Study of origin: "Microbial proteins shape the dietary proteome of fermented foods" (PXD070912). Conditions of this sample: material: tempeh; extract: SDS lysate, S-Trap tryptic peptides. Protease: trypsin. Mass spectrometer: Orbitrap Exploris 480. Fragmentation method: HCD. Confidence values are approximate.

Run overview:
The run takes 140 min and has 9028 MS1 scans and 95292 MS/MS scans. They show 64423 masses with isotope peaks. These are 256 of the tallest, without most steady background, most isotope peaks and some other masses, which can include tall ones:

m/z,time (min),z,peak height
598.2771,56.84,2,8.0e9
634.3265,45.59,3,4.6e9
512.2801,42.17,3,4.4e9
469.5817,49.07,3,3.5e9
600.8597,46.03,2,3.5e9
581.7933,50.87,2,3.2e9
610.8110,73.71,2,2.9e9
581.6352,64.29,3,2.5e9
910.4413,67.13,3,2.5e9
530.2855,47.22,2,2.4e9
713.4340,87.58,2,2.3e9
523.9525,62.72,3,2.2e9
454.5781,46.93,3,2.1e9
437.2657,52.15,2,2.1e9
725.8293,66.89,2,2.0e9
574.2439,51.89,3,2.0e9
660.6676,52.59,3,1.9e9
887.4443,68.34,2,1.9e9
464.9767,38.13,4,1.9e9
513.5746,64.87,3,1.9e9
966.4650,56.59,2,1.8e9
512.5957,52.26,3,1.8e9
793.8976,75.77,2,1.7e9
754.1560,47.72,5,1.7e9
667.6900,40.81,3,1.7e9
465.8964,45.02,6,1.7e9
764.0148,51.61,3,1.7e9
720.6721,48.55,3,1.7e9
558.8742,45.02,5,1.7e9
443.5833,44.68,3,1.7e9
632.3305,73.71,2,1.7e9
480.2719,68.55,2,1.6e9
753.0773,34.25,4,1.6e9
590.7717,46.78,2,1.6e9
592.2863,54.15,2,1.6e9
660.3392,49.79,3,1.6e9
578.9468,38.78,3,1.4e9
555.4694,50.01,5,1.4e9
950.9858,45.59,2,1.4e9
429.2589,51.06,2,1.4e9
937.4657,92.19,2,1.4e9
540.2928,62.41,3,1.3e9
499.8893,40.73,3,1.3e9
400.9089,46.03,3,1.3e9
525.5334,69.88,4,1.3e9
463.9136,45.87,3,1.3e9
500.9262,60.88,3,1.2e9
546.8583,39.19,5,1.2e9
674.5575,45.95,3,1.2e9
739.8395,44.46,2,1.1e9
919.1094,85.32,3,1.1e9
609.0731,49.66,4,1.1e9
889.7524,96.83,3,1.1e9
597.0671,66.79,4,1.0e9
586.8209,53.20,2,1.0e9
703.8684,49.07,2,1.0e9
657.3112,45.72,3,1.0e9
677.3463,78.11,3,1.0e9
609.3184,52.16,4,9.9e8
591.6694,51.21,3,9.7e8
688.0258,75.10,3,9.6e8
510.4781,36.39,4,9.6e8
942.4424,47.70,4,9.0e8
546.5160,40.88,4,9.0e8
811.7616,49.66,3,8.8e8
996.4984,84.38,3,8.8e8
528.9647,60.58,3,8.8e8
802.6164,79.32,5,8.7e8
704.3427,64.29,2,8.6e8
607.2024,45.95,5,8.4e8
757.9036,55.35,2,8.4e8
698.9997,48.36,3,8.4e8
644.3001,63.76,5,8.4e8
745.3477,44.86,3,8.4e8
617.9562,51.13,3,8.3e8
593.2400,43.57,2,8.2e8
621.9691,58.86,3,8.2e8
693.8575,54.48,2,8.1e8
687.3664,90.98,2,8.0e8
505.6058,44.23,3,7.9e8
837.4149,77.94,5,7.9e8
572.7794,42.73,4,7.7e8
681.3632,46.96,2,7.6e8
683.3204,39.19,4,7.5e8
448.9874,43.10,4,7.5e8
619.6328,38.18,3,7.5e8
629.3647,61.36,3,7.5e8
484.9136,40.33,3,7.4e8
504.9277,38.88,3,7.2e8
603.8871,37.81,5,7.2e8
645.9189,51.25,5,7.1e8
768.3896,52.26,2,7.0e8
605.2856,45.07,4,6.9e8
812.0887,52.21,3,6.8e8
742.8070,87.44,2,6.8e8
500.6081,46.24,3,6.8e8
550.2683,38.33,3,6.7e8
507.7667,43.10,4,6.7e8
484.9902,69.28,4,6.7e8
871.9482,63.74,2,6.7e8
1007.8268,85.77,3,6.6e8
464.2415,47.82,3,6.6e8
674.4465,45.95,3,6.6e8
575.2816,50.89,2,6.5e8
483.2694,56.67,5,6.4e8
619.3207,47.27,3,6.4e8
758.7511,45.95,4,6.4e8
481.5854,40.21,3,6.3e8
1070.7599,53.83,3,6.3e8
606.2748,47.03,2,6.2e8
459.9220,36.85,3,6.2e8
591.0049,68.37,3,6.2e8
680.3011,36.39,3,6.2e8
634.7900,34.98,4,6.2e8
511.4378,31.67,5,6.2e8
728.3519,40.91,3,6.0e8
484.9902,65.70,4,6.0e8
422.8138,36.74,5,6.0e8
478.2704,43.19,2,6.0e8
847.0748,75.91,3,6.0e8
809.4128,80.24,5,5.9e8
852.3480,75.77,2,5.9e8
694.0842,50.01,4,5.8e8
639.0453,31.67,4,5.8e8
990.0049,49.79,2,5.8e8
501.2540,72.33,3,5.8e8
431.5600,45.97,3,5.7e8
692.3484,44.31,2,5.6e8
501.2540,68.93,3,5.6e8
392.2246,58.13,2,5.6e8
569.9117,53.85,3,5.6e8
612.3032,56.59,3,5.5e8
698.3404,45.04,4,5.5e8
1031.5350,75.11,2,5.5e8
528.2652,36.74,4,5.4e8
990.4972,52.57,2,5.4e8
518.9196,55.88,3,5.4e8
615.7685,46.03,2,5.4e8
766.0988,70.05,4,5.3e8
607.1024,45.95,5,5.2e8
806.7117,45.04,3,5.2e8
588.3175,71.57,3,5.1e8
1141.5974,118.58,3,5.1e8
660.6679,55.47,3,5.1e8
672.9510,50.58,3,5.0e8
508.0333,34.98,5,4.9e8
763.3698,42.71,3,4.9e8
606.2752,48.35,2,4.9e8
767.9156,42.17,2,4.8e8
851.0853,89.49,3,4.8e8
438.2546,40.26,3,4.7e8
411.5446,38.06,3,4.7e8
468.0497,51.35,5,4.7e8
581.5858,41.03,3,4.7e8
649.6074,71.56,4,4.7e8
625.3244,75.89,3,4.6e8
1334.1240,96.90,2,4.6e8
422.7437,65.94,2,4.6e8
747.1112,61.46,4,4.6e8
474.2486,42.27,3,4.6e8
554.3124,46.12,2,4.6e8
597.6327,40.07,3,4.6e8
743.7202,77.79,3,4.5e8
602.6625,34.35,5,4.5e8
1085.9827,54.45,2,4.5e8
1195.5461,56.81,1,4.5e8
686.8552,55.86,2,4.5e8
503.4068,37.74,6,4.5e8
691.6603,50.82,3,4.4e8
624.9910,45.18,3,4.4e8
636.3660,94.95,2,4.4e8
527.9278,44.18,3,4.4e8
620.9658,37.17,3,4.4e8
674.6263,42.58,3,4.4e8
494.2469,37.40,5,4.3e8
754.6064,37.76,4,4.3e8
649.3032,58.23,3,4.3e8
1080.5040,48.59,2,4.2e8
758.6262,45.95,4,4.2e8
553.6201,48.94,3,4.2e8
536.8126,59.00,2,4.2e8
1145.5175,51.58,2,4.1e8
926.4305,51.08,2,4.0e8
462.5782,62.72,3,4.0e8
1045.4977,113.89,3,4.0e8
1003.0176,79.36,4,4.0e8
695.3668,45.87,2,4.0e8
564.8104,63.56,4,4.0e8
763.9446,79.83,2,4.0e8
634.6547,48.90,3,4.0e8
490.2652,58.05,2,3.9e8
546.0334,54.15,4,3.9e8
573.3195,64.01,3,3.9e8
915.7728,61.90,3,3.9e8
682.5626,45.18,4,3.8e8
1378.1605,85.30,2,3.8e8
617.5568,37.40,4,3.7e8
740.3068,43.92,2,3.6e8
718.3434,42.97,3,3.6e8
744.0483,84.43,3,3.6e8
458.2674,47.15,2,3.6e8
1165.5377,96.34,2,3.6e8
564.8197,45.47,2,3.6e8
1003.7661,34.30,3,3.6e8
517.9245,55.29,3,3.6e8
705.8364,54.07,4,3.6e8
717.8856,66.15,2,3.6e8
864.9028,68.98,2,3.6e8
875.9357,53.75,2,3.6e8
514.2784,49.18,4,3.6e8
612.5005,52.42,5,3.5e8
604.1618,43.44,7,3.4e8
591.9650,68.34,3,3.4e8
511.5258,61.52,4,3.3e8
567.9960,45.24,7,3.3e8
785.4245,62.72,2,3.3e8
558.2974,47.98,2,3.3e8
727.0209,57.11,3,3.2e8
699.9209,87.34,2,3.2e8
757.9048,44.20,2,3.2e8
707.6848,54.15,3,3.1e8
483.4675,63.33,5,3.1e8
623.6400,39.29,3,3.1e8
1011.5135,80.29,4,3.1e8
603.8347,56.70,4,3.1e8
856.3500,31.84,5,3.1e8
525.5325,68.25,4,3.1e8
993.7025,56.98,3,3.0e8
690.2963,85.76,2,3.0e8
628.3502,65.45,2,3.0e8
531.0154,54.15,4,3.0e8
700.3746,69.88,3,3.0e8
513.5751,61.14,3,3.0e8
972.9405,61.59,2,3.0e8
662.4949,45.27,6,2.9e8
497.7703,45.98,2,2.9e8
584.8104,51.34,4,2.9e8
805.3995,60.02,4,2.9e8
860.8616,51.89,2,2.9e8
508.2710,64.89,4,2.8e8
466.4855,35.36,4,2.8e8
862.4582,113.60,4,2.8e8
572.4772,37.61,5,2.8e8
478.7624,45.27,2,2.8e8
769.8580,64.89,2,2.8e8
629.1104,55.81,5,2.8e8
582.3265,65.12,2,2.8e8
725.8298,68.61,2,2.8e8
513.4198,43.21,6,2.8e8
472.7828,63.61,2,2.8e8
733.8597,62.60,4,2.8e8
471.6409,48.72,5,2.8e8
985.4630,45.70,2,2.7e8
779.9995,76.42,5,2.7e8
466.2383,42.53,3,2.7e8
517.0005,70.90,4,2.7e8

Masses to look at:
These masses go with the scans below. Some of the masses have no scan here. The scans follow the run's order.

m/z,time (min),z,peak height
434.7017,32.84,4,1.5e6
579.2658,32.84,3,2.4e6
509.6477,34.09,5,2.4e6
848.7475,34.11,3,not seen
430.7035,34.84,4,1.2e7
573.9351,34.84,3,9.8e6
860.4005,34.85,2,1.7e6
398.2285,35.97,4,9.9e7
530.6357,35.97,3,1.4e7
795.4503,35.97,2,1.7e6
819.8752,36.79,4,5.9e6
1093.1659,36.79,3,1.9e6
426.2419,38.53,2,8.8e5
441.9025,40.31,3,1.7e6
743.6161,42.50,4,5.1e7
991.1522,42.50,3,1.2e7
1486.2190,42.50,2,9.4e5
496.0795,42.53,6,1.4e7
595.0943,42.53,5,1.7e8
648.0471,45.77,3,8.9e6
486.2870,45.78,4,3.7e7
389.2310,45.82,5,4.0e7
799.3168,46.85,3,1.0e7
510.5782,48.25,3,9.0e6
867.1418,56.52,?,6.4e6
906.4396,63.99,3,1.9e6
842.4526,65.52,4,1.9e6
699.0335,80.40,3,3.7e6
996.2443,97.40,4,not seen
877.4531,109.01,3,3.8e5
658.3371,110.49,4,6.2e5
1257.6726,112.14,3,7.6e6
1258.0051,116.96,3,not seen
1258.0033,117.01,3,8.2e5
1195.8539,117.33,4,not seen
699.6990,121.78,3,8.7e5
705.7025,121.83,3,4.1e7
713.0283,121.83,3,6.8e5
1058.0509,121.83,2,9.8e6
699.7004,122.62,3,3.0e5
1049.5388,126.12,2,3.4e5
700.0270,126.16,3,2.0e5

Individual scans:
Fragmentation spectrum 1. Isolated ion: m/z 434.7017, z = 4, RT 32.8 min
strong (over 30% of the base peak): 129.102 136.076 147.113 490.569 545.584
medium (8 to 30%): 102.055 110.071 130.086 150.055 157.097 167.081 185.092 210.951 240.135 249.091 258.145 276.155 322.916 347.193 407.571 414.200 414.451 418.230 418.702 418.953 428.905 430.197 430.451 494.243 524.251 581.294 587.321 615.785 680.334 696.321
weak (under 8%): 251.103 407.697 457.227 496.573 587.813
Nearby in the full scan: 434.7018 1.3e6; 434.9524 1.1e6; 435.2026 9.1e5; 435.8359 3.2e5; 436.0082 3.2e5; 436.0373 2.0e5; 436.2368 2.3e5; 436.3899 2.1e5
Annotated peaks:
mz,ion
147.113,y1 +K
276.155,y2 +E
347.193,y3 +A
418.230,y4 +A
581.294,y5 +Y
696.321,y6 +D
494.243,y8++ +YK
615.785,y11++ +GGE
496.573,y13+++ +EK
545.584,y14+++ +M[Oxidation]
249.091,b2 +TM[Oxidation]
129.102,y1-H2O
130.086,y1-NH3
258.145,y2-H2O
185.092,b2-CH4SO
418.702,p-CH4SO++++
430.197,p-H2O++++
102.055,imm E
136.076,imm Y
418.953,p-CH4SO++++ isotope
430.451,p-H2O++++ isotope
Potential peptides: {"TM[Oxidation]EKGGEYKDYAAEK": "99%"}

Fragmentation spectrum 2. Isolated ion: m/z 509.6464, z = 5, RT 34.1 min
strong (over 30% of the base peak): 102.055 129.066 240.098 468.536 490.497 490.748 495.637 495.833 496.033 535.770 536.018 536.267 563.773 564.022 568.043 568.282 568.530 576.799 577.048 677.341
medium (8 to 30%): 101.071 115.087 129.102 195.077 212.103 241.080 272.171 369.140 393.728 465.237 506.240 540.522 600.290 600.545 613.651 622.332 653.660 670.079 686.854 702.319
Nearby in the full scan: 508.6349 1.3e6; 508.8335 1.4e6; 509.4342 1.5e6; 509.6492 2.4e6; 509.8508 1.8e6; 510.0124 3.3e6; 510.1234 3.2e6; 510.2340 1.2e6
Annotated peaks:
mz,ion
622.332,y10++
686.854,y11++ +E
653.660,y16+++
677.341,y17+++ +A
240.098,b2-H2O
241.080,b2-NH3
369.140,b3-H2O
102.055,a1
506.240,p-NH3^5
101.071,imm Q
Potential peptides: {"EQEQATREAEEAQREQEQAKR": "60%"}

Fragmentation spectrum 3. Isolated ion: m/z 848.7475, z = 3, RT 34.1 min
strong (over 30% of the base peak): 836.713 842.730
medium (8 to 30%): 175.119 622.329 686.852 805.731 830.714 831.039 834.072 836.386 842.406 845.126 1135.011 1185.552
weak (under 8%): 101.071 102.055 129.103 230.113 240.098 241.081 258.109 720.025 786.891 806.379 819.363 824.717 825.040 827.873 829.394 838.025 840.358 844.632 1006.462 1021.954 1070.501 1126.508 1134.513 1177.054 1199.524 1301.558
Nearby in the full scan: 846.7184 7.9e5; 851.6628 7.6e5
Annotated peaks:
mz,ion
175.119,y1 +R
622.329,y10++
686.852,y11++ +E
786.891,y13++ +AE
720.025,y18+++
805.731,y20+++ +QE
258.109,b2 +EQ
1301.558,b11
1021.954,b17++
1185.552,b20++ +QAK
842.406,y14-H2O++
240.098,b2-H2O
241.081,b2-NH3
102.055,a1
230.113,a2
842.730,p-H2O+++
101.071,imm Q
Potential peptides: {"EQEQATREAEEAQREQEQAKR": "90%"}

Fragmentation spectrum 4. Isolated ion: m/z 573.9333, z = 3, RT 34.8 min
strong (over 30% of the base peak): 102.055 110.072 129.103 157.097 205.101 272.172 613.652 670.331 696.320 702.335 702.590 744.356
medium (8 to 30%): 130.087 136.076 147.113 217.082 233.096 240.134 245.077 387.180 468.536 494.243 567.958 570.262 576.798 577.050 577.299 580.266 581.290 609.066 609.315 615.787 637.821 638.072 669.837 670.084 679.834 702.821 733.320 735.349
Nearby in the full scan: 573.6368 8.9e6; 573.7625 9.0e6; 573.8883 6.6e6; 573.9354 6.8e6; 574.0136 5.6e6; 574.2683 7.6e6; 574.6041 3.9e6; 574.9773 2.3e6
Against scan 1, this peptide measures about 16.00 Da lighter. Shared peaks include that scan's y1, y5, y6, y8++ and y11++. Shifted by that mass: scan 1's b2 to 233.096.
Annotated peaks:
mz,ion
147.113,y1 +K
581.290,y5
696.320,y6 +D
494.243,y8++ +YK
615.787,y11++ +GGE
679.834,y12++ +K
744.356,y13++ +E
233.096,b2 +TM
733.320,b7
570.262,b10++ +YKD
129.103,y1-H2O
130.087,y1-NH3
735.349,y13-H2O++
205.101,a2
102.055,imm E
136.076,imm Y
Potential peptides: {"TMEKGGEYKDYAAEK": "99%"}

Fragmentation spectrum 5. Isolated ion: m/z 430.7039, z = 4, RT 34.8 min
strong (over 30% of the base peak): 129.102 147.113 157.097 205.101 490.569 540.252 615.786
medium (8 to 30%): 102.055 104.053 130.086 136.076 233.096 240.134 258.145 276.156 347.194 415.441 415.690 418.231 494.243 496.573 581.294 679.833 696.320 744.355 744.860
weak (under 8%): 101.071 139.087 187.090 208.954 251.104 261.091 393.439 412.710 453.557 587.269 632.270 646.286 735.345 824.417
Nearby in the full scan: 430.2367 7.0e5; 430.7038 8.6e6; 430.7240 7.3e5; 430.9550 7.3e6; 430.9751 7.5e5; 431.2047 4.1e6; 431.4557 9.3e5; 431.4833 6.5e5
The same neutral mass as scan 4, in a different charge state and at about the same time. The peaks in common include scan 4's b2, y1, y5, y6, y8++, y11++, y12++ and y13++.
Annotated peaks:
mz,ion
147.113,y1 +K
276.156,y2 +E
347.194,y3 +A
418.231,y4 +A
581.294,y5 +Y
696.320,y6 +D
824.417,y7 +K
412.710,y7++
494.243,y8++ +Y
615.786,y11++ +GGE
679.833,y12++ +K
453.557,y12+++
744.355,y13++ +E
496.573,y13+++
540.252,y14+++ +M
233.096,b2 +TM
129.102,y1-H2O
130.086,y1-NH3
258.145,y2-H2O
735.345,y13-H2O++
205.101,a2
261.091,int. ME
102.055,imm E
104.053,imm M
136.076,imm Y
744.860,y13++ isotope
Potential peptides: {"TMEKGGEYKDYAAEK": "99%"}

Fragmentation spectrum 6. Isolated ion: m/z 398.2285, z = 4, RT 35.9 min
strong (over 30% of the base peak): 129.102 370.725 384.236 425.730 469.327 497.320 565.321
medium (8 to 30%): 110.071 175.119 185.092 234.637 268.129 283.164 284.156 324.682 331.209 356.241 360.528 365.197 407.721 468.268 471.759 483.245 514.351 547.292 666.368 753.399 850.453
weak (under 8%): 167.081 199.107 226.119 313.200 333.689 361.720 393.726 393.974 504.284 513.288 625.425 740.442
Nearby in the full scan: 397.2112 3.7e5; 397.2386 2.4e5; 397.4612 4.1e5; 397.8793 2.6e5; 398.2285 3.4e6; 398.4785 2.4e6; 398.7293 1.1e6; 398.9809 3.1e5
Annotated peaks:
mz,ion
175.119,y1 +R
331.209,y3 +GV
468.268,y4 +H
234.637,y4++
565.321,y5 +P
283.164,y5++
666.368,y6 +T
333.689,y6++
753.399,y7 +S
850.453,y8 +P
425.730,y8++
284.156,y8+++
483.245,y9++ +D
547.292,y10++ +K
365.197,y10+++
313.200,b3 +RGV
384.236,b4 +A
497.320,b5 +I
740.442,b7 +KD
370.725,b7++
513.288,b10++ +PST
324.682,y6-H2O++
361.720,b7-H2O++
504.284,b10-H2O++
356.241,a4
469.327,a5
393.726,p-H2O++++
393.974,p-NH3++++
167.081,int. PS-H2O
185.092,int. PS
199.107,int. TP
110.071,imm H
Potential peptides: {"RGVAIKDPSTPHGVR": "99%"}

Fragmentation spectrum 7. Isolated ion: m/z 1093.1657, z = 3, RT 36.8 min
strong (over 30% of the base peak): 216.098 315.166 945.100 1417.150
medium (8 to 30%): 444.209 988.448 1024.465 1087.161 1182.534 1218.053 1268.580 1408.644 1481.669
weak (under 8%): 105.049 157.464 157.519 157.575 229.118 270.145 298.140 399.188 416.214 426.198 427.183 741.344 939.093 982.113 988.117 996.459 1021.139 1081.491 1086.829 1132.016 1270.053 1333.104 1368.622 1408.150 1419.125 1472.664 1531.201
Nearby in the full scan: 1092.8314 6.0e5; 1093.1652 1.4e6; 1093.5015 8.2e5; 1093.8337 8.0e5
Annotated peaks:
mz,ion
1024.465,y19++
1132.016,y21++ +SQ
1182.534,y22++ +T
1218.053,y23++ +A
1268.580,y24++ +T
1333.104,y25++ +E
1368.622,y26++ +A
1417.150,y27++ +P
1481.669,y28++ +E
988.117,y28+++
1531.201,y29++ +V
1021.139,y29+++
216.098,b2 +TN
315.166,b3 +V
444.209,b4 +E
741.344,b7 +PAE
1408.150,y27-H2O++
1408.644,y27-NH3++
1472.664,y28-H2O++
298.140,b3-NH3
426.198,b4-H2O
427.183,b4-NH3
996.459,b10-H2O
416.214,a4
1086.829,p-H2O+++
1087.161,p-NH3+++
229.118,int. VE
399.188,int. PAET
988.448,y28+++ isotope
Potential peptides: {"TNVEPAETATSQGSGENEENKEKEESSAPAR selected as M+1": "90%"}

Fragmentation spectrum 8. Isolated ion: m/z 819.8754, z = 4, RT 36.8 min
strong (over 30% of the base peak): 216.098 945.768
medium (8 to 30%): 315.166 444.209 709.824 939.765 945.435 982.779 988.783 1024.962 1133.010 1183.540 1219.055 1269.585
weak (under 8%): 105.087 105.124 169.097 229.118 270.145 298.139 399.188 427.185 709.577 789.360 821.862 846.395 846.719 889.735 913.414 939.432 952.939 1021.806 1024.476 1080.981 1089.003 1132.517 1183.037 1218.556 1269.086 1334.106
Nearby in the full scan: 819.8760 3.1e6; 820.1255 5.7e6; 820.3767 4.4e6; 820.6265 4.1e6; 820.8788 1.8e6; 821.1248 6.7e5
Annotated peaks:
mz,ion
846.395,y8
216.098,b2 +TN
315.166,b3 +V
444.209,b4 +E
298.139,b3-NH3
427.185,b4-NH3
399.188,int. PAET
Potential peptides: {"TNVEPAETATSQGSGENEENKEKEESSAPAR": "60%"}

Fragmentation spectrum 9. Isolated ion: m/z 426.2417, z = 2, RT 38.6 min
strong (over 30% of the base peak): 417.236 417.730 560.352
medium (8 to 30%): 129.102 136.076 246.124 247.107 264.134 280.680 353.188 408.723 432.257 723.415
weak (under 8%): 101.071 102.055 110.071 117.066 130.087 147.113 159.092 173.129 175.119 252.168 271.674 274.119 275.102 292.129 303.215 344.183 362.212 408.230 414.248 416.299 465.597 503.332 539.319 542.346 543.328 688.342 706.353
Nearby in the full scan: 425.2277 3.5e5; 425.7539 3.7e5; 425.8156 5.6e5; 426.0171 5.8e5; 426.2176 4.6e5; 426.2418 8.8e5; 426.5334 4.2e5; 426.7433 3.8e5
Annotated peaks:
mz,ion
147.113,y1 +K
303.215,y2 +R
416.299,y3 +L
503.332,y4 +S
252.168,y4++
560.352,y5 +G
280.680,y5++
723.415,y6 +Y
362.212,y6++
292.129,b2 +QY
353.188,b6++
129.102,y1-H2O
130.087,y1-NH3
542.346,y5-H2O
543.328,y5-NH3
271.674,y5-H2O++
274.119,b2-H2O
275.102,b2-NH3
688.342,b6-NH3
344.183,b6-H2O++
101.071,a1
264.134,a2
417.236,p-H2O++
417.730,p-NH3++
414.248,int. GSLR
136.076,imm Y
Potential peptides: {"QYGSLRK": "99%"}

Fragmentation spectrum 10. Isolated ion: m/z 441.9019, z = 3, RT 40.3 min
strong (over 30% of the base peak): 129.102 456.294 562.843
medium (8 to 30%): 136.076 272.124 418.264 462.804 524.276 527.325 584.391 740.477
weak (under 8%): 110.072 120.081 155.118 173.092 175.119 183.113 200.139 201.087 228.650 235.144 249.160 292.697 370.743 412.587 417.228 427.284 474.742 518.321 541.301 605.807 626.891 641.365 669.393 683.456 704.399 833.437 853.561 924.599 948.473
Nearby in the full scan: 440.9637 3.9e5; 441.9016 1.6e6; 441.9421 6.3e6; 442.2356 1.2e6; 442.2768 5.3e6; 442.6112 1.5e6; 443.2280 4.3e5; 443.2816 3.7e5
Annotated peaks:
mz,ion
175.119,y1 +R
704.399,y6
417.228,y7++ +E
948.473,y8 +D
474.742,y8++
524.276,y9++ +V
605.807,y10++ +Y
249.160,a2
136.076,imm Y
Potential peptides: {"LYVDESNKVTR": "90%"}

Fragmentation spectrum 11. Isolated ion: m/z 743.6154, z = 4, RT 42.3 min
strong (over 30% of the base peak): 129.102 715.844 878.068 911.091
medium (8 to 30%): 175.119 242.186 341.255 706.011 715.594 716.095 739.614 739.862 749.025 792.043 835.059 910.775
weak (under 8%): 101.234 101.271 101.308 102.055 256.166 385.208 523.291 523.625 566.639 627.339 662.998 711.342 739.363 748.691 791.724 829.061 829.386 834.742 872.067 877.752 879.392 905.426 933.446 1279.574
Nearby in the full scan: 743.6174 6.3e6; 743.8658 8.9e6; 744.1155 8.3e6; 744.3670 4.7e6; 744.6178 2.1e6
Annotated peaks:
mz,ion
175.119,y1 +R
523.291,y13+++
748.691,y18+++
242.186,b2 +LK
341.255,b3 +V
739.363,p-NH3++++
102.055,imm E
523.625,y13+++ isotope
739.614,p-NH3++++ isotope
739.862,p-NH3++++ 2nd isotope
Potential peptides: {"LKVEEEEEC[Carbamidomethyl]EEGQIPRPRPQHPER": "55%"}

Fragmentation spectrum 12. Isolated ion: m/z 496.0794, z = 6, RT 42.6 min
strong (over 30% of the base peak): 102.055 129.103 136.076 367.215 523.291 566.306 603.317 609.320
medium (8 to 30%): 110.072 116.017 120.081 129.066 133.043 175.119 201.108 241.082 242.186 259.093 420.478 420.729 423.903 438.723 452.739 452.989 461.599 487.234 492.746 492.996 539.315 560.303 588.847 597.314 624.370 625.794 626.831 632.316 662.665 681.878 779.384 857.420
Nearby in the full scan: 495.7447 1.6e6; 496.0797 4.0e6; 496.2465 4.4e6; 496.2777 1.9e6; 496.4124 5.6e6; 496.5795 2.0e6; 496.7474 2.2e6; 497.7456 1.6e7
Annotated peaks:
mz,ion
175.119,y1 +R
423.903,y10+++
461.599,y11+++ +I
523.291,y13+++ +GQ
566.306,y14+++ +E
609.320,y15+++ +E
662.665,y16+++ +C[Carbamidomethyl]
242.186,b2 +LK
857.420,b7
626.831,y10-NH3++
102.055,imm E
110.072,imm H
133.043,imm C(cam)
Potential peptides: {"LKVEEEEEC[Carbamidomethyl]EEGQIPRPRPQHPER": "85%"}

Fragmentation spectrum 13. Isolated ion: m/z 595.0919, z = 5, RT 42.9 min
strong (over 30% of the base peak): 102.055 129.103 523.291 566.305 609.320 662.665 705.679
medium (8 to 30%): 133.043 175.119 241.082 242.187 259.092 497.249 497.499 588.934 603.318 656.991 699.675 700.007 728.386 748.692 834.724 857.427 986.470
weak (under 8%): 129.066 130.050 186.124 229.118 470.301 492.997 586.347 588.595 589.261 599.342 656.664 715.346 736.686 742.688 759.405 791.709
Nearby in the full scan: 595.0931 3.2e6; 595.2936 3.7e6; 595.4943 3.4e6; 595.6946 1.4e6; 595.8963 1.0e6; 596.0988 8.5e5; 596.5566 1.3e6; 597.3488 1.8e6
Same neutral mass as scan 12, in a different charge state and at about the same time. Recurring here: that scan's b2, b7, y1, y13+++, y14+++, y15+++ and y16+++.
Annotated peaks:
mz,ion
175.119,y1 +R
523.291,y13+++
566.305,y14+++ +E
609.320,y15+++ +E
662.665,y16+++ +C[Carbamidomethyl]
705.679,y17+++ +E
748.692,y18+++ +E
791.709,y19+++ +E
834.724,y20+++ +E
242.187,b2 +LK
470.301,b4 +VE
599.342,b5 +E
728.386,b6 +E
857.427,b7 +E
986.470,b8 +E
229.118,int. VE
241.082,int. EE-H2O
259.092,int. EE
102.055,imm E
133.043,imm C(cam)
Potential peptides: {"LKVEEEEEC[Carbamidomethyl]EEGQIPRPRPQHPER": "90%"}

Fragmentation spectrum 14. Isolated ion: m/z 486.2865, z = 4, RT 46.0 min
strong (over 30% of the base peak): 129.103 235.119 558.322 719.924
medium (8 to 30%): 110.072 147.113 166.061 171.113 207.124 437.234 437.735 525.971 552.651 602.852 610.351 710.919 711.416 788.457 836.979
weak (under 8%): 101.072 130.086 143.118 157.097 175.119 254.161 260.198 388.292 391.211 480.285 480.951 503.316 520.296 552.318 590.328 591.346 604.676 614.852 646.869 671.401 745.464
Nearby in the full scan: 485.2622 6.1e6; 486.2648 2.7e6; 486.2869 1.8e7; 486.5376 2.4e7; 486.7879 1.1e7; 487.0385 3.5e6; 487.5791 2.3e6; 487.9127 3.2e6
Annotated peaks:
mz,ion
147.113,y1 +K
260.198,y2 +I
388.292,y3 +K
503.316,y4 +D
745.464,y6 +NK
614.852,y10++
671.401,y11++ +L
719.924,y12++ +P
480.285,y12+++
788.457,y13++ +H
525.971,y13+++
836.979,y14++ +P
558.322,y14+++
591.346,y15+++ +V
610.351,y16+++ +G
171.113,b2 +LG
129.103,y1-H2O
130.086,y1-NH3
710.919,y12-H2O++
143.118,a2
157.097,int. GV
207.124,int. PH-CO
235.119,int. PH
391.211,int. GVPH
101.072,imm Q
110.072,imm H
Potential peptides: {"LGVPHPLQQNLNKDKIK": "99%"}

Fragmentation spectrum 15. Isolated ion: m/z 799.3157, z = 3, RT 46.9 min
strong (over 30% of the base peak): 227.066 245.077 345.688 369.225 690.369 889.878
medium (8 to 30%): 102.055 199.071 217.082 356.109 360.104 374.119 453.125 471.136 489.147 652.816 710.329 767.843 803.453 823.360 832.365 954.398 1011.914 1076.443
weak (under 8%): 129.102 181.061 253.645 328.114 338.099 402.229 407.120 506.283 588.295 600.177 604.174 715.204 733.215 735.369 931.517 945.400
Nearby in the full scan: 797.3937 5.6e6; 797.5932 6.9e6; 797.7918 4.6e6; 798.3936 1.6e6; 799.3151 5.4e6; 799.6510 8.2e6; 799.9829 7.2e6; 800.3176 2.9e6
Annotated peaks:
mz,ion
369.225,y3 +PPR
506.283,y4 +H
253.645,y4++
690.369,y6 +PS
345.688,y6++
803.453,y7 +I
402.229,y7++
931.517,y8 +Q
588.295,y10++ +DE
652.816,y11++ +E
710.329,y12++ +D
767.843,y13++ +D
832.365,y14++ +E
889.878,y15++ +D
954.398,y16++ +E
1011.914,y17++ +D
1076.443,y18++ +E
245.077,b2 +ED
374.119,b3 +E
489.147,b4 +D
733.215,b6 +ED
823.360,y14-H2O++
945.400,y16-H2O++
227.066,b2-H2O
356.109,b3-H2O
471.136,b4-H2O
600.177,b5-H2O
715.204,b6-H2O
102.055,a1
217.082,a2
360.104,int. DED
Potential peptides: {"EDEDEDEDDEDEQIPSHPPR": "99%"}

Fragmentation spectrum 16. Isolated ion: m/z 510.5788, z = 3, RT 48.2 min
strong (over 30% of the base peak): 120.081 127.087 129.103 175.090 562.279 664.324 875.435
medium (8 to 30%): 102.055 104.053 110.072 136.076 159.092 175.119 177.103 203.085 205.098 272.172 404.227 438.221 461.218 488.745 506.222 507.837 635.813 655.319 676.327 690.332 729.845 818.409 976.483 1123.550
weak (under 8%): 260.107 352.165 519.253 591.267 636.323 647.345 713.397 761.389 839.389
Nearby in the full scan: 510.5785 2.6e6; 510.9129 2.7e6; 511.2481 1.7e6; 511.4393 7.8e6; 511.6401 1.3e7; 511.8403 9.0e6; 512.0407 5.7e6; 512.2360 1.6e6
Annotated peaks:
mz,ion
175.119,y1 +R
404.227,y3 +QT
519.253,y4 +D
647.345,y5 +K
761.389,y6 +N
818.409,y7 +G
875.435,y8 +G
438.221,y8++
976.483,y9 +T
488.745,y9++
1123.550,y10 +F
562.279,y10++
635.813,y11++ +F
664.324,y12++ +G
729.845,y13++ +M
203.085,b2 +AM
260.107,b3 +G
655.319,y12-H2O++
175.090,a2
177.103,int. GF-CO
205.098,int. GF
352.165,int. GFF
104.053,imm M
120.081,imm F
Potential peptides: {"AMGFFTGGNKDQTR": "99%"}

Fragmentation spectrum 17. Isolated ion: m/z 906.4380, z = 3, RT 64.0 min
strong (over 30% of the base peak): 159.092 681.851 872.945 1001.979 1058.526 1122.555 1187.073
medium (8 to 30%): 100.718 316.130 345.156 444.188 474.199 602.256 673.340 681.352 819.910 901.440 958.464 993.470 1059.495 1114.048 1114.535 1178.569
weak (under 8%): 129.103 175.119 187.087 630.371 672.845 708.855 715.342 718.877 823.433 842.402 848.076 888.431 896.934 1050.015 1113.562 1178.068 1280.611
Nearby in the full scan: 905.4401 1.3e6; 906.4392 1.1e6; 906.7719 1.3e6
Annotated peaks:
mz,ion
175.119,y1 +R
718.877,y12++
819.910,y14++ +SD
901.440,y15++ +Y
958.464,y16++ +N
1001.979,y17++ +S
1058.526,y18++ +I
1122.555,y19++ +Q
1187.073,y20++ +E
345.156,b3 +SAW
474.199,b4 +E
602.256,b5 +Q
715.342,b6 +I
993.470,y17-NH3++
1050.015,y18-NH3++
1178.068,y20-H2O++
1178.569,y20-NH3++
316.130,int. WE
444.188,int. WEQ
159.092,imm W
Potential peptides: {"SAWEQISNYSDQATQGVKEKYER": "90%"}

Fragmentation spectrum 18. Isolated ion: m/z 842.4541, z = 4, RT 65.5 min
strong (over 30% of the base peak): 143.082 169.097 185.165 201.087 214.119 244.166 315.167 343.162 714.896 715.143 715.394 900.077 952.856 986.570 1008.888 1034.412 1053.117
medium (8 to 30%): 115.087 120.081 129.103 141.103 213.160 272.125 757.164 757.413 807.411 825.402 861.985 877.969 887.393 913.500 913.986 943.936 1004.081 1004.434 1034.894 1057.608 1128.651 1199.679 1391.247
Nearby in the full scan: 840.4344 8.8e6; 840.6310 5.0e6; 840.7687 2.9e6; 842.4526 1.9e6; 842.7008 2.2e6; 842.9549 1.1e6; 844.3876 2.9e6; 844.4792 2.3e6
Annotated peaks:
mz,ion
244.166,y2 +PK
986.570,y9
1057.608,y10 +A
1128.651,y11 +A
1199.679,y12 +A
861.985,y19++
952.856,y31+++
1008.888,y33+++ +PA
143.082,b2 +AA
214.119,b3 +A
343.162,b4 +E
129.103,y1-H2O
115.087,a2
315.167,a4
141.103,int. PA-CO
169.097,int. PA
201.087,int. AE
272.125,int. AAE
Potential peptides: {"AAAEPAPPARPLESGSAAPAAAAAAAAAPTPGKYVPK": "90%"}

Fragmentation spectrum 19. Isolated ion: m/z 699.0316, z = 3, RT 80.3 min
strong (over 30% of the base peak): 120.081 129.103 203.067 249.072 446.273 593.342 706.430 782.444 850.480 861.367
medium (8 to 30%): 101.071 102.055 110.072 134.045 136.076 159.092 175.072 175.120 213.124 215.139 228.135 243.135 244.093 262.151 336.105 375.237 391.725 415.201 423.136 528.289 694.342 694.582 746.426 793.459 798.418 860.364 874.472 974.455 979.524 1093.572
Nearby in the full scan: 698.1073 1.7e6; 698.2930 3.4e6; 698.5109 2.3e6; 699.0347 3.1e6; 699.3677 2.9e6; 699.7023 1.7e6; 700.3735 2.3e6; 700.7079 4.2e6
Annotated peaks:
mz,ion
175.120,y1 +R
262.151,y2 +S
375.237,y3 +I
446.273,y4 +A
593.342,y5 +F
706.430,y6 +I
793.459,y7 +S
850.480,y8 +G
979.524,y9 +E
1093.572,y10 +N
243.135,b2 +LE
874.472,b7
215.139,a2
244.093,int. DQ
101.071,imm Q
102.055,imm E
120.081,imm F
Potential peptides: {"LEKLFDQQNEGSIFAISR": "99%"}
Another precursor seems to contribute: LGPM[Oxidation]IGC[Carbamidomethyl]DLSSDD (2+), giving y1 134.045, y2 249.072, y3 336.105, b4 415.201, y4 423.136, b5 528.289, b8 860.364

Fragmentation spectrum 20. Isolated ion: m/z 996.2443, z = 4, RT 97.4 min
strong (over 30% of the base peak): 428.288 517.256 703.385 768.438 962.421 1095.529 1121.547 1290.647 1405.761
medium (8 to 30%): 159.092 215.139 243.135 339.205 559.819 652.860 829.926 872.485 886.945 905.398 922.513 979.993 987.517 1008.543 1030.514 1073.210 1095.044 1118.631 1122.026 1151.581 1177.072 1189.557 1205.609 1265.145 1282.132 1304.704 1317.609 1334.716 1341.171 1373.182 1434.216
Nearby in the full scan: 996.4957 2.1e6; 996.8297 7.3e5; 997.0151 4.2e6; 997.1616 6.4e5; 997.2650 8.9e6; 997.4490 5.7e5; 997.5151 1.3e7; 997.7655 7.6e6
Annotated peaks:
mz,ion
428.288,y4
987.517,y9
1030.514,b10
1317.609,y12-H2O
Potential peptides: {"DAPMFVVGVNEKEYKPELDIVSNASC[Carbamidomethyl]TTNC[Carbamidomethyl]LAPLAK selected as M+1": "50%"}

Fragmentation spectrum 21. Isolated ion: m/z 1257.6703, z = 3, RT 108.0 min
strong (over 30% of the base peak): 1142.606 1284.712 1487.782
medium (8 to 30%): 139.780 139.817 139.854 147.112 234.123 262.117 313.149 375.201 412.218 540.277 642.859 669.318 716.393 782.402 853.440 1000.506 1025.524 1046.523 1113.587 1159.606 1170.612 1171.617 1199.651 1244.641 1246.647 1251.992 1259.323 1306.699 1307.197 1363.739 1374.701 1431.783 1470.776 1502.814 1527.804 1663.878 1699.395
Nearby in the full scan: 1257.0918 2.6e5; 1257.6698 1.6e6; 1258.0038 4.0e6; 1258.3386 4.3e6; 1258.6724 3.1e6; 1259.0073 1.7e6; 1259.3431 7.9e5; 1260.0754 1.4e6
Annotated peaks:
mz,ion
147.112,y1 +K
1284.712,y12
642.859,y12++
1431.783,y13 +F
716.393,y13++
1502.814,y14 +A
1142.606,y21++
1306.699,y24++ +SQI
262.117,b2 +NF
375.201,b3 +L
1046.523,b10
1159.606,b11 +I
1246.647,b12 +S
1374.701,b13 +Q
1487.782,b14 +I
1170.612,b22++
234.123,a2
1251.992,p-NH3+++
313.149,int. PSQ
412.218,int. PSQV
540.277,int. PSQVQ
669.318,int. PSQVQE
1307.197,y24++ isotope
Potential peptides: {"NFLAGSKDNVISQIPSQVQELAFPGSAKDIENLIK": "90%"}

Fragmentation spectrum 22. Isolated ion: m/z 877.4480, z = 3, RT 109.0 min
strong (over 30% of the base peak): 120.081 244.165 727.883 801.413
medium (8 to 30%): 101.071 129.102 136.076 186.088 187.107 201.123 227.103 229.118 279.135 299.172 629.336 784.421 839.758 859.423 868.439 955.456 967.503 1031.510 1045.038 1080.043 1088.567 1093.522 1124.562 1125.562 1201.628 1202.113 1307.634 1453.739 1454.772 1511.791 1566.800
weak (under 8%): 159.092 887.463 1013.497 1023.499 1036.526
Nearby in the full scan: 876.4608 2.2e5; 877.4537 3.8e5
Annotated peaks:
mz,ion
244.165,y2 +PK
1031.510,y9
1307.634,y11 +FE
967.503,y17++
1088.567,y19++ +LE
1201.628,y21++ +PE
801.413,y21+++
839.758,y22+++ +D
229.118,b2 +ID
1124.562,b10
1036.526,b18++
129.102,y1-H2O
1013.497,y9-H2O
1023.499,y18-NH3++
1080.043,y19-NH3++
1453.739,b13-NH3
201.123,a2
120.081,imm F
Potential peptides: {"IDPELEKEIGAKFEEDLDAMLPK": "90%"}

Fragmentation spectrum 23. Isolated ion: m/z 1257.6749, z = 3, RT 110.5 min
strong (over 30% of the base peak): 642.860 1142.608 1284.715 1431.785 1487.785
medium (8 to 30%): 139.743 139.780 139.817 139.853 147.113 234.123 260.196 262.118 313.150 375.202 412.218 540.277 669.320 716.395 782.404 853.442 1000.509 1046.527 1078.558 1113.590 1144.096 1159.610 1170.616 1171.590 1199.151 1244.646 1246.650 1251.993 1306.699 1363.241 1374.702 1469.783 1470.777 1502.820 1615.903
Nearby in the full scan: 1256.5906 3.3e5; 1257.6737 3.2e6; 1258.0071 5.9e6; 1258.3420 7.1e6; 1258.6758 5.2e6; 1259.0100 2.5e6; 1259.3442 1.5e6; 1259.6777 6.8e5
The same precursor as scan 21, but 3 min later. Recurring here: that scan's y1, y12, y12++, y13, y13++, y14, y21++ and y24++.
Annotated peaks:
mz,ion
147.113,y1 +K
260.196,y2 +I
1284.715,y12
642.860,y12++
1431.785,y13 +F
716.395,y13++
1502.820,y14 +A
1615.903,y15 +L
1142.608,y21++
1199.151,y22++ +I
1306.699,y24++ +SQ
1363.241,y25++ +I
262.118,b2 +NF
375.202,b3 +L
1046.527,b10
1159.610,b11 +I
1246.650,b12 +S
1374.702,b13 +Q
1487.785,b14 +I
1078.558,b20++
1170.616,b22++ +LA
234.123,a2
1251.993,p-NH3+++
313.150,int. PSQ
412.218,int. PSQV
540.277,int. PSQVQ
669.320,int. PSQVQE
Potential peptides: {"NFLAGSKDNVISQIPSQVQELAFPGSAKDIENLIK": "90%"}

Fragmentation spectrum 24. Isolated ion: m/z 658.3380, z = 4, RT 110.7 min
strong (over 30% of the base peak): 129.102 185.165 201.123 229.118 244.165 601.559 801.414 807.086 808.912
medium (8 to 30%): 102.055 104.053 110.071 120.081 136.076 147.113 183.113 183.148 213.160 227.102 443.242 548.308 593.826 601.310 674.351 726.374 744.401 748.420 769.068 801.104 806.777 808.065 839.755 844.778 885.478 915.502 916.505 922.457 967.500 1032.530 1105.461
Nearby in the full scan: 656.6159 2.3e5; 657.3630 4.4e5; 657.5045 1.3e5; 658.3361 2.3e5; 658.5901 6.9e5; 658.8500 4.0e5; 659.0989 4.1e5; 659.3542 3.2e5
The same neutral mass as scan 22, in a different charge state, but 2 min later. The peaks in common include scan 22's b2, y2, y17++, y21+++ and y22+++.
Annotated peaks:
mz,ion
147.113,y1 +K
244.165,y2 +P
674.351,y6
967.500,y17++
769.068,y20+++ +ELE
801.414,y21+++ +P
601.310,y21++++
839.755,y22+++ +D
229.118,b2 +ID
922.457,b16++
129.102,y1-H2O
201.123,a2
102.055,imm E
104.053,imm M
120.081,imm F
601.559,y21++++ isotope
Potential peptides: {"IDPELEKEIGAKFEEDLDAMLPK": "90%"}
Another precursor seems to contribute: VINDRFGIVEGLMTTVHSITATQK (4+), giving b2 213.160, y5 548.308, y7 748.420, y8 885.478, b8 915.502

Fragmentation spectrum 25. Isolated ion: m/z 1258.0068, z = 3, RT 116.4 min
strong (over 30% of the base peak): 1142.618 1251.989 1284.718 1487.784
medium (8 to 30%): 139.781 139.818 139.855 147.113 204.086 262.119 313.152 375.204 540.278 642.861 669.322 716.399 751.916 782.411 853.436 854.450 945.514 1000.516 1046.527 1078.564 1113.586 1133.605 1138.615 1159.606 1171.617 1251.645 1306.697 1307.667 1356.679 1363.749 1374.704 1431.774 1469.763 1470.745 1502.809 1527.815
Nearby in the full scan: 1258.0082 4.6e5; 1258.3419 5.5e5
Annotated peaks:
mz,ion
147.113,y1 +K
1284.718,y12
642.861,y12++
1431.774,y13 +F
716.399,y13++
1502.809,y14 +A
751.916,y14++
1142.618,y21++
1306.697,y24++ +SQI
262.119,b2 +NF
375.204,b3 +L
1046.527,b10
1159.606,b11 +I
1374.704,b13 +SQ
1487.784,b14 +I
1078.564,b20++
1133.605,y21-H2O++
1356.679,b13-H2O
1469.763,b14-H2O
1470.745,b14-NH3
1251.989,p-NH3+++
313.152,int. PSQ
540.278,int. PSQVQ
669.322,int. PSQVQE
Potential peptides: {"NFLAGSKDNVISQIPSQVQELAFPGSAKDIENLIK selected as M+1": "90%"}

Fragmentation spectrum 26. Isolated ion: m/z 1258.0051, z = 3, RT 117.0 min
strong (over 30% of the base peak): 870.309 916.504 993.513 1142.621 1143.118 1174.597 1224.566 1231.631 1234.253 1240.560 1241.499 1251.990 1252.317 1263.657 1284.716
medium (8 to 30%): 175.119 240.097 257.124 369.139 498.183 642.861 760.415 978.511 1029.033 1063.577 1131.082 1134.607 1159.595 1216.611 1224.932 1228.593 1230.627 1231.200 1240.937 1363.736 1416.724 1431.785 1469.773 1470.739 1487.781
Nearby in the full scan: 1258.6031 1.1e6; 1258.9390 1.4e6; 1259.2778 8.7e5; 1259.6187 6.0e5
Annotated peaks:
mz,ion
1284.716,y12
642.861,y12++
1431.785,y13 +F
1143.118,y21++
1363.736,y25++
1487.781,b14
978.511,y18-NH3++
1469.773,b14-H2O
1251.990,p-H2O+++
1252.317,p-NH3+++
Potential peptides: {"NFLAGSKDNVISQIPSQVQ[Deamidated]ELAFPGSAKDIENLIK": "25%", "NFLAGSKDNVISQIPSQ[Deamidated]VQELAFPGSAKDIENLIK": "20%", "NFLAGSKDNVISQIPSQVQELAFPGSAKDIENLIK selected as M+1": "10%"}

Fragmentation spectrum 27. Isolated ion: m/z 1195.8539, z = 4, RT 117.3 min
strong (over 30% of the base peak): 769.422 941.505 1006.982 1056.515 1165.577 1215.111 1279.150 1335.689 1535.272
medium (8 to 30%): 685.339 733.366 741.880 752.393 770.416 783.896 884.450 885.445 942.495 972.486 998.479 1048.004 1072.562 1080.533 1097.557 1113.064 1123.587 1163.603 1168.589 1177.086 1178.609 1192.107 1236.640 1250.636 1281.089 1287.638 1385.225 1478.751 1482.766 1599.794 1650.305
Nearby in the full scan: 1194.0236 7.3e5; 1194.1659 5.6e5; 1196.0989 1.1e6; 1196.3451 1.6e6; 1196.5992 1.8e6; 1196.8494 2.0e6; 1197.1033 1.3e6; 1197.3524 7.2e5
Annotated peaks: -
Potential peptides: unidentified

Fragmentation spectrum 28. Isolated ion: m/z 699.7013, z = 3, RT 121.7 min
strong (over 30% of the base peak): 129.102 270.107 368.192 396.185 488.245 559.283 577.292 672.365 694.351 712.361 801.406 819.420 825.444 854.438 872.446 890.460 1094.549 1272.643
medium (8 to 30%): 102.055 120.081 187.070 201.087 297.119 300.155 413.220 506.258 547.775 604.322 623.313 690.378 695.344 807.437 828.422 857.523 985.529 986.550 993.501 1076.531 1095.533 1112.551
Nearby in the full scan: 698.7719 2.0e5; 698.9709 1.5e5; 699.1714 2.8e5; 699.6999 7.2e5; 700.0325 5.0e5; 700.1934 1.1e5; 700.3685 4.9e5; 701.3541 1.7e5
Annotated peaks: -
Potential peptides: not identified

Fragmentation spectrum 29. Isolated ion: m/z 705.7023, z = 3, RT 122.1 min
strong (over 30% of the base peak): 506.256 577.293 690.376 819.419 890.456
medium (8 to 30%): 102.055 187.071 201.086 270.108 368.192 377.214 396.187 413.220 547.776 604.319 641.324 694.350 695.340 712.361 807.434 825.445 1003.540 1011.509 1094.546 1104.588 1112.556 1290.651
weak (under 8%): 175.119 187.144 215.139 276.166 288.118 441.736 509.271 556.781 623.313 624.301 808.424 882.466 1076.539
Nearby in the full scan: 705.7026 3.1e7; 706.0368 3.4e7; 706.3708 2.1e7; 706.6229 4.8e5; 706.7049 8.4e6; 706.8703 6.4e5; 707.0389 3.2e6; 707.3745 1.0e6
Annotated peaks:
mz,ion
175.119,y1 +R
276.166,y2 +T
377.214,y3 +T
506.256,y4 +E
577.293,y5 +A
690.376,y6 +I
819.419,y7 +E
890.456,y8 +A
1003.540,y9 +I
1104.588,y10 +T
1290.651,y12 +GE
641.324,b7
712.361,b8 +A
825.445,b9 +I
882.466,b10 +G
1011.509,b11 +E
1112.556,b12 +T
396.187,b5-NH3
509.271,b6-NH3
623.313,b7-H2O
624.301,b7-NH3
694.350,b8-H2O
695.340,b8-NH3
807.434,b9-H2O
808.424,b9-NH3
1094.546,b12-H2O
187.071,int. DA
187.144,int. TI-CO
201.086,int. AE
215.139,int. TI
270.108,int. GET-H2O
288.118,int. GET
102.055,imm E
Potential peptides: {"QAGGVLDAIGETIAEIAETTR": "99%"}

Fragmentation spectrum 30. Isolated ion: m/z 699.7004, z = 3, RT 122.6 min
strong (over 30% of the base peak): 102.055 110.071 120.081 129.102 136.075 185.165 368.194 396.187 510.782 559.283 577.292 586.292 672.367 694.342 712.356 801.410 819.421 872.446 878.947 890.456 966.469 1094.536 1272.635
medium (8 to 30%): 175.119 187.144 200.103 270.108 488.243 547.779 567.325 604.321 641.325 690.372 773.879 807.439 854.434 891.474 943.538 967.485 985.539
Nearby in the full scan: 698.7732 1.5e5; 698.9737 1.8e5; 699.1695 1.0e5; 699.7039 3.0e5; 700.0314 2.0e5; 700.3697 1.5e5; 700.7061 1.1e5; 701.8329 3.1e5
Annotated peaks: -
Potential peptides: no confident match

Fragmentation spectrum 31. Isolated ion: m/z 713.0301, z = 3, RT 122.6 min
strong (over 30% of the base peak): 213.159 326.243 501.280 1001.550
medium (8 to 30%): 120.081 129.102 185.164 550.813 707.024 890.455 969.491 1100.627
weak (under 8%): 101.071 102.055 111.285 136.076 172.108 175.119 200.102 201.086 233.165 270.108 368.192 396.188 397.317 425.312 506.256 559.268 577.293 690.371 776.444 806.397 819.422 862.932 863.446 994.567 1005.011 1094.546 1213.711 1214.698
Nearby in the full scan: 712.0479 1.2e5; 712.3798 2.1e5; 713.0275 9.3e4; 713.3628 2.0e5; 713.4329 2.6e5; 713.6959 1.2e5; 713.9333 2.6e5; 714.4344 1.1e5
Annotated peaks: -
Potential peptides: unidentified

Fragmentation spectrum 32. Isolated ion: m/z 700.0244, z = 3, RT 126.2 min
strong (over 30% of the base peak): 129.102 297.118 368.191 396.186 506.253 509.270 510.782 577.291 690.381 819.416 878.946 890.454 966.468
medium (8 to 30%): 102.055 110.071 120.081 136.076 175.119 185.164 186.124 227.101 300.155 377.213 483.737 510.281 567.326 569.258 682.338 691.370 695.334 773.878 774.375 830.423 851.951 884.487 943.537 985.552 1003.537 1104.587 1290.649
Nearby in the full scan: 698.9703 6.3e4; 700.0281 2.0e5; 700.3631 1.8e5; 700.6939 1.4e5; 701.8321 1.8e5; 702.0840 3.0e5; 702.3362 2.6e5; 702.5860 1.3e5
Against scan 29, this peptide measures about 17.03 Da lighter. Shared peaks include scan 29's y4, y5, y6, y7, y8, y9, y10 and y12. Moved by the same mass: that scan's b8 to 695.334.
Annotated peaks:
mz,ion
175.119,y1 +R
377.213,y3 +TT
506.253,y4 +E
577.291,y5 +A
690.381,y6 +I
819.416,y7 +E
890.454,y8 +A
1003.537,y9 +I
1104.587,y10 +T
1290.649,y12 +GE
851.951,y16++
297.118,b4
396.186,b5 +V
509.270,b6 +L
695.334,b8 +DA
368.191,a5
300.155,int. LDA
102.055,imm E
Potential peptides: {"[Gln->pyro-Glu]-QAGGVLDAIGETIAEIAETTR": "99%"}

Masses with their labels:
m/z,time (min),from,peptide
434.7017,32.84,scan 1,TM[Oxidation]EKGGEYKDYAAEK
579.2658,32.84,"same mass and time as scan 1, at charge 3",TM[Oxidation]EKGGEYKDYAAEK
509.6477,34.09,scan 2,EQEQATREAEEAQREQEQAKR (uncertain)
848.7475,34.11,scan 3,EQEQATREAEEAQREQEQAKR
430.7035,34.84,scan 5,TMEKGGEYKDYAAEK
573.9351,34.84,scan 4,TMEKGGEYKDYAAEK
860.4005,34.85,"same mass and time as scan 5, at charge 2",TMEKGGEYKDYAAEK
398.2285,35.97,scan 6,RGVAIKDPSTPHGVR
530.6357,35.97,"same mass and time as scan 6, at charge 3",RGVAIKDPSTPHGVR
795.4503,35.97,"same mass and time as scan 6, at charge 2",RGVAIKDPSTPHGVR
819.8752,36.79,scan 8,TNVEPAETATSQGSGENEENKEKEESSAPAR (uncertain)
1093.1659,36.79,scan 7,TNVEPAETATSQGSGENEENKEKEESSAPAR selected as M+1
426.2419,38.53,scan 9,QYGSLRK
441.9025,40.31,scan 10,LYVDESNKVTR
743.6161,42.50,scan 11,LKVEEEEEC[Carbamidomethyl]EEGQIPRPRPQHPER (uncertain)
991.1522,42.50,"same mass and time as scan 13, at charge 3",LKVEEEEEC[Carbamidomethyl]EEGQIPRPRPQHPER
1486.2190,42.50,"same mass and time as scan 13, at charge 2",LKVEEEEEC[Carbamidomethyl]EEGQIPRPRPQHPER
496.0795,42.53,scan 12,LKVEEEEEC[Carbamidomethyl]EEGQIPRPRPQHPER
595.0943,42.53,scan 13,LKVEEEEEC[Carbamidomethyl]EEGQIPRPRPQHPER
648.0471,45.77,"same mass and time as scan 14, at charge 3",LGVPHPLQQNLNKDKIK
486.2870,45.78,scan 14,LGVPHPLQQNLNKDKIK
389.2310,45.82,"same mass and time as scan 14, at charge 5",LGVPHPLQQNLNKDKIK
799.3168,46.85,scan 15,EDEDEDEDDEDEQIPSHPPR
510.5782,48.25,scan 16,AMGFFTGGNKDQTR
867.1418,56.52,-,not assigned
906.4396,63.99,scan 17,SAWEQISNYSDQATQGVKEKYER
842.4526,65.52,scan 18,AAAEPAPPARPLESGSAAPAAAAAAAAAPTPGKYVPK
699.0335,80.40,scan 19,LEKLFDQQNEGSIFAISR
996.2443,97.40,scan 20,DAPMFVVGVNEKEYKPELDIVSNASC[Carbamidomethyl]TTNC[Carbamidomethyl]LAPLAK selected as M+1 (only a guess)
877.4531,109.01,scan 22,IDPELEKEIGAKFEEDLDAMLPK
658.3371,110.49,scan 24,IDPELEKEIGAKFEEDLDAMLPK
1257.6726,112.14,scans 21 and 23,NFLAGSKDNVISQIPSQVQELAFPGSAKDIENLIK
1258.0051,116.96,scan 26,NFLAGSKDNVISQIPSQVQ[Deamidated]ELAFPGSAKDIENLIK (only a guess)
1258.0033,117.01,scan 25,NFLAGSKDNVISQIPSQVQELAFPGSAKDIENLIK selected as M+1
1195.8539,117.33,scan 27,not assigned
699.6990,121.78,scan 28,not assigned
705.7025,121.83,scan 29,QAGGVLDAIGETIAEIAETTR
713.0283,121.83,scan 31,not assigned
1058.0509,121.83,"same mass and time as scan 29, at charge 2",QAGGVLDAIGETIAEIAETTR
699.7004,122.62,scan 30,not assigned
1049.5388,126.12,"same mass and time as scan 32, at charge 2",[Gln->pyro-Glu]-QAGGVLDAIGETIAEIAETTR
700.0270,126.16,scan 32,[Gln->pyro-Glu]-QAGGVLDAIGETIAEIAETTR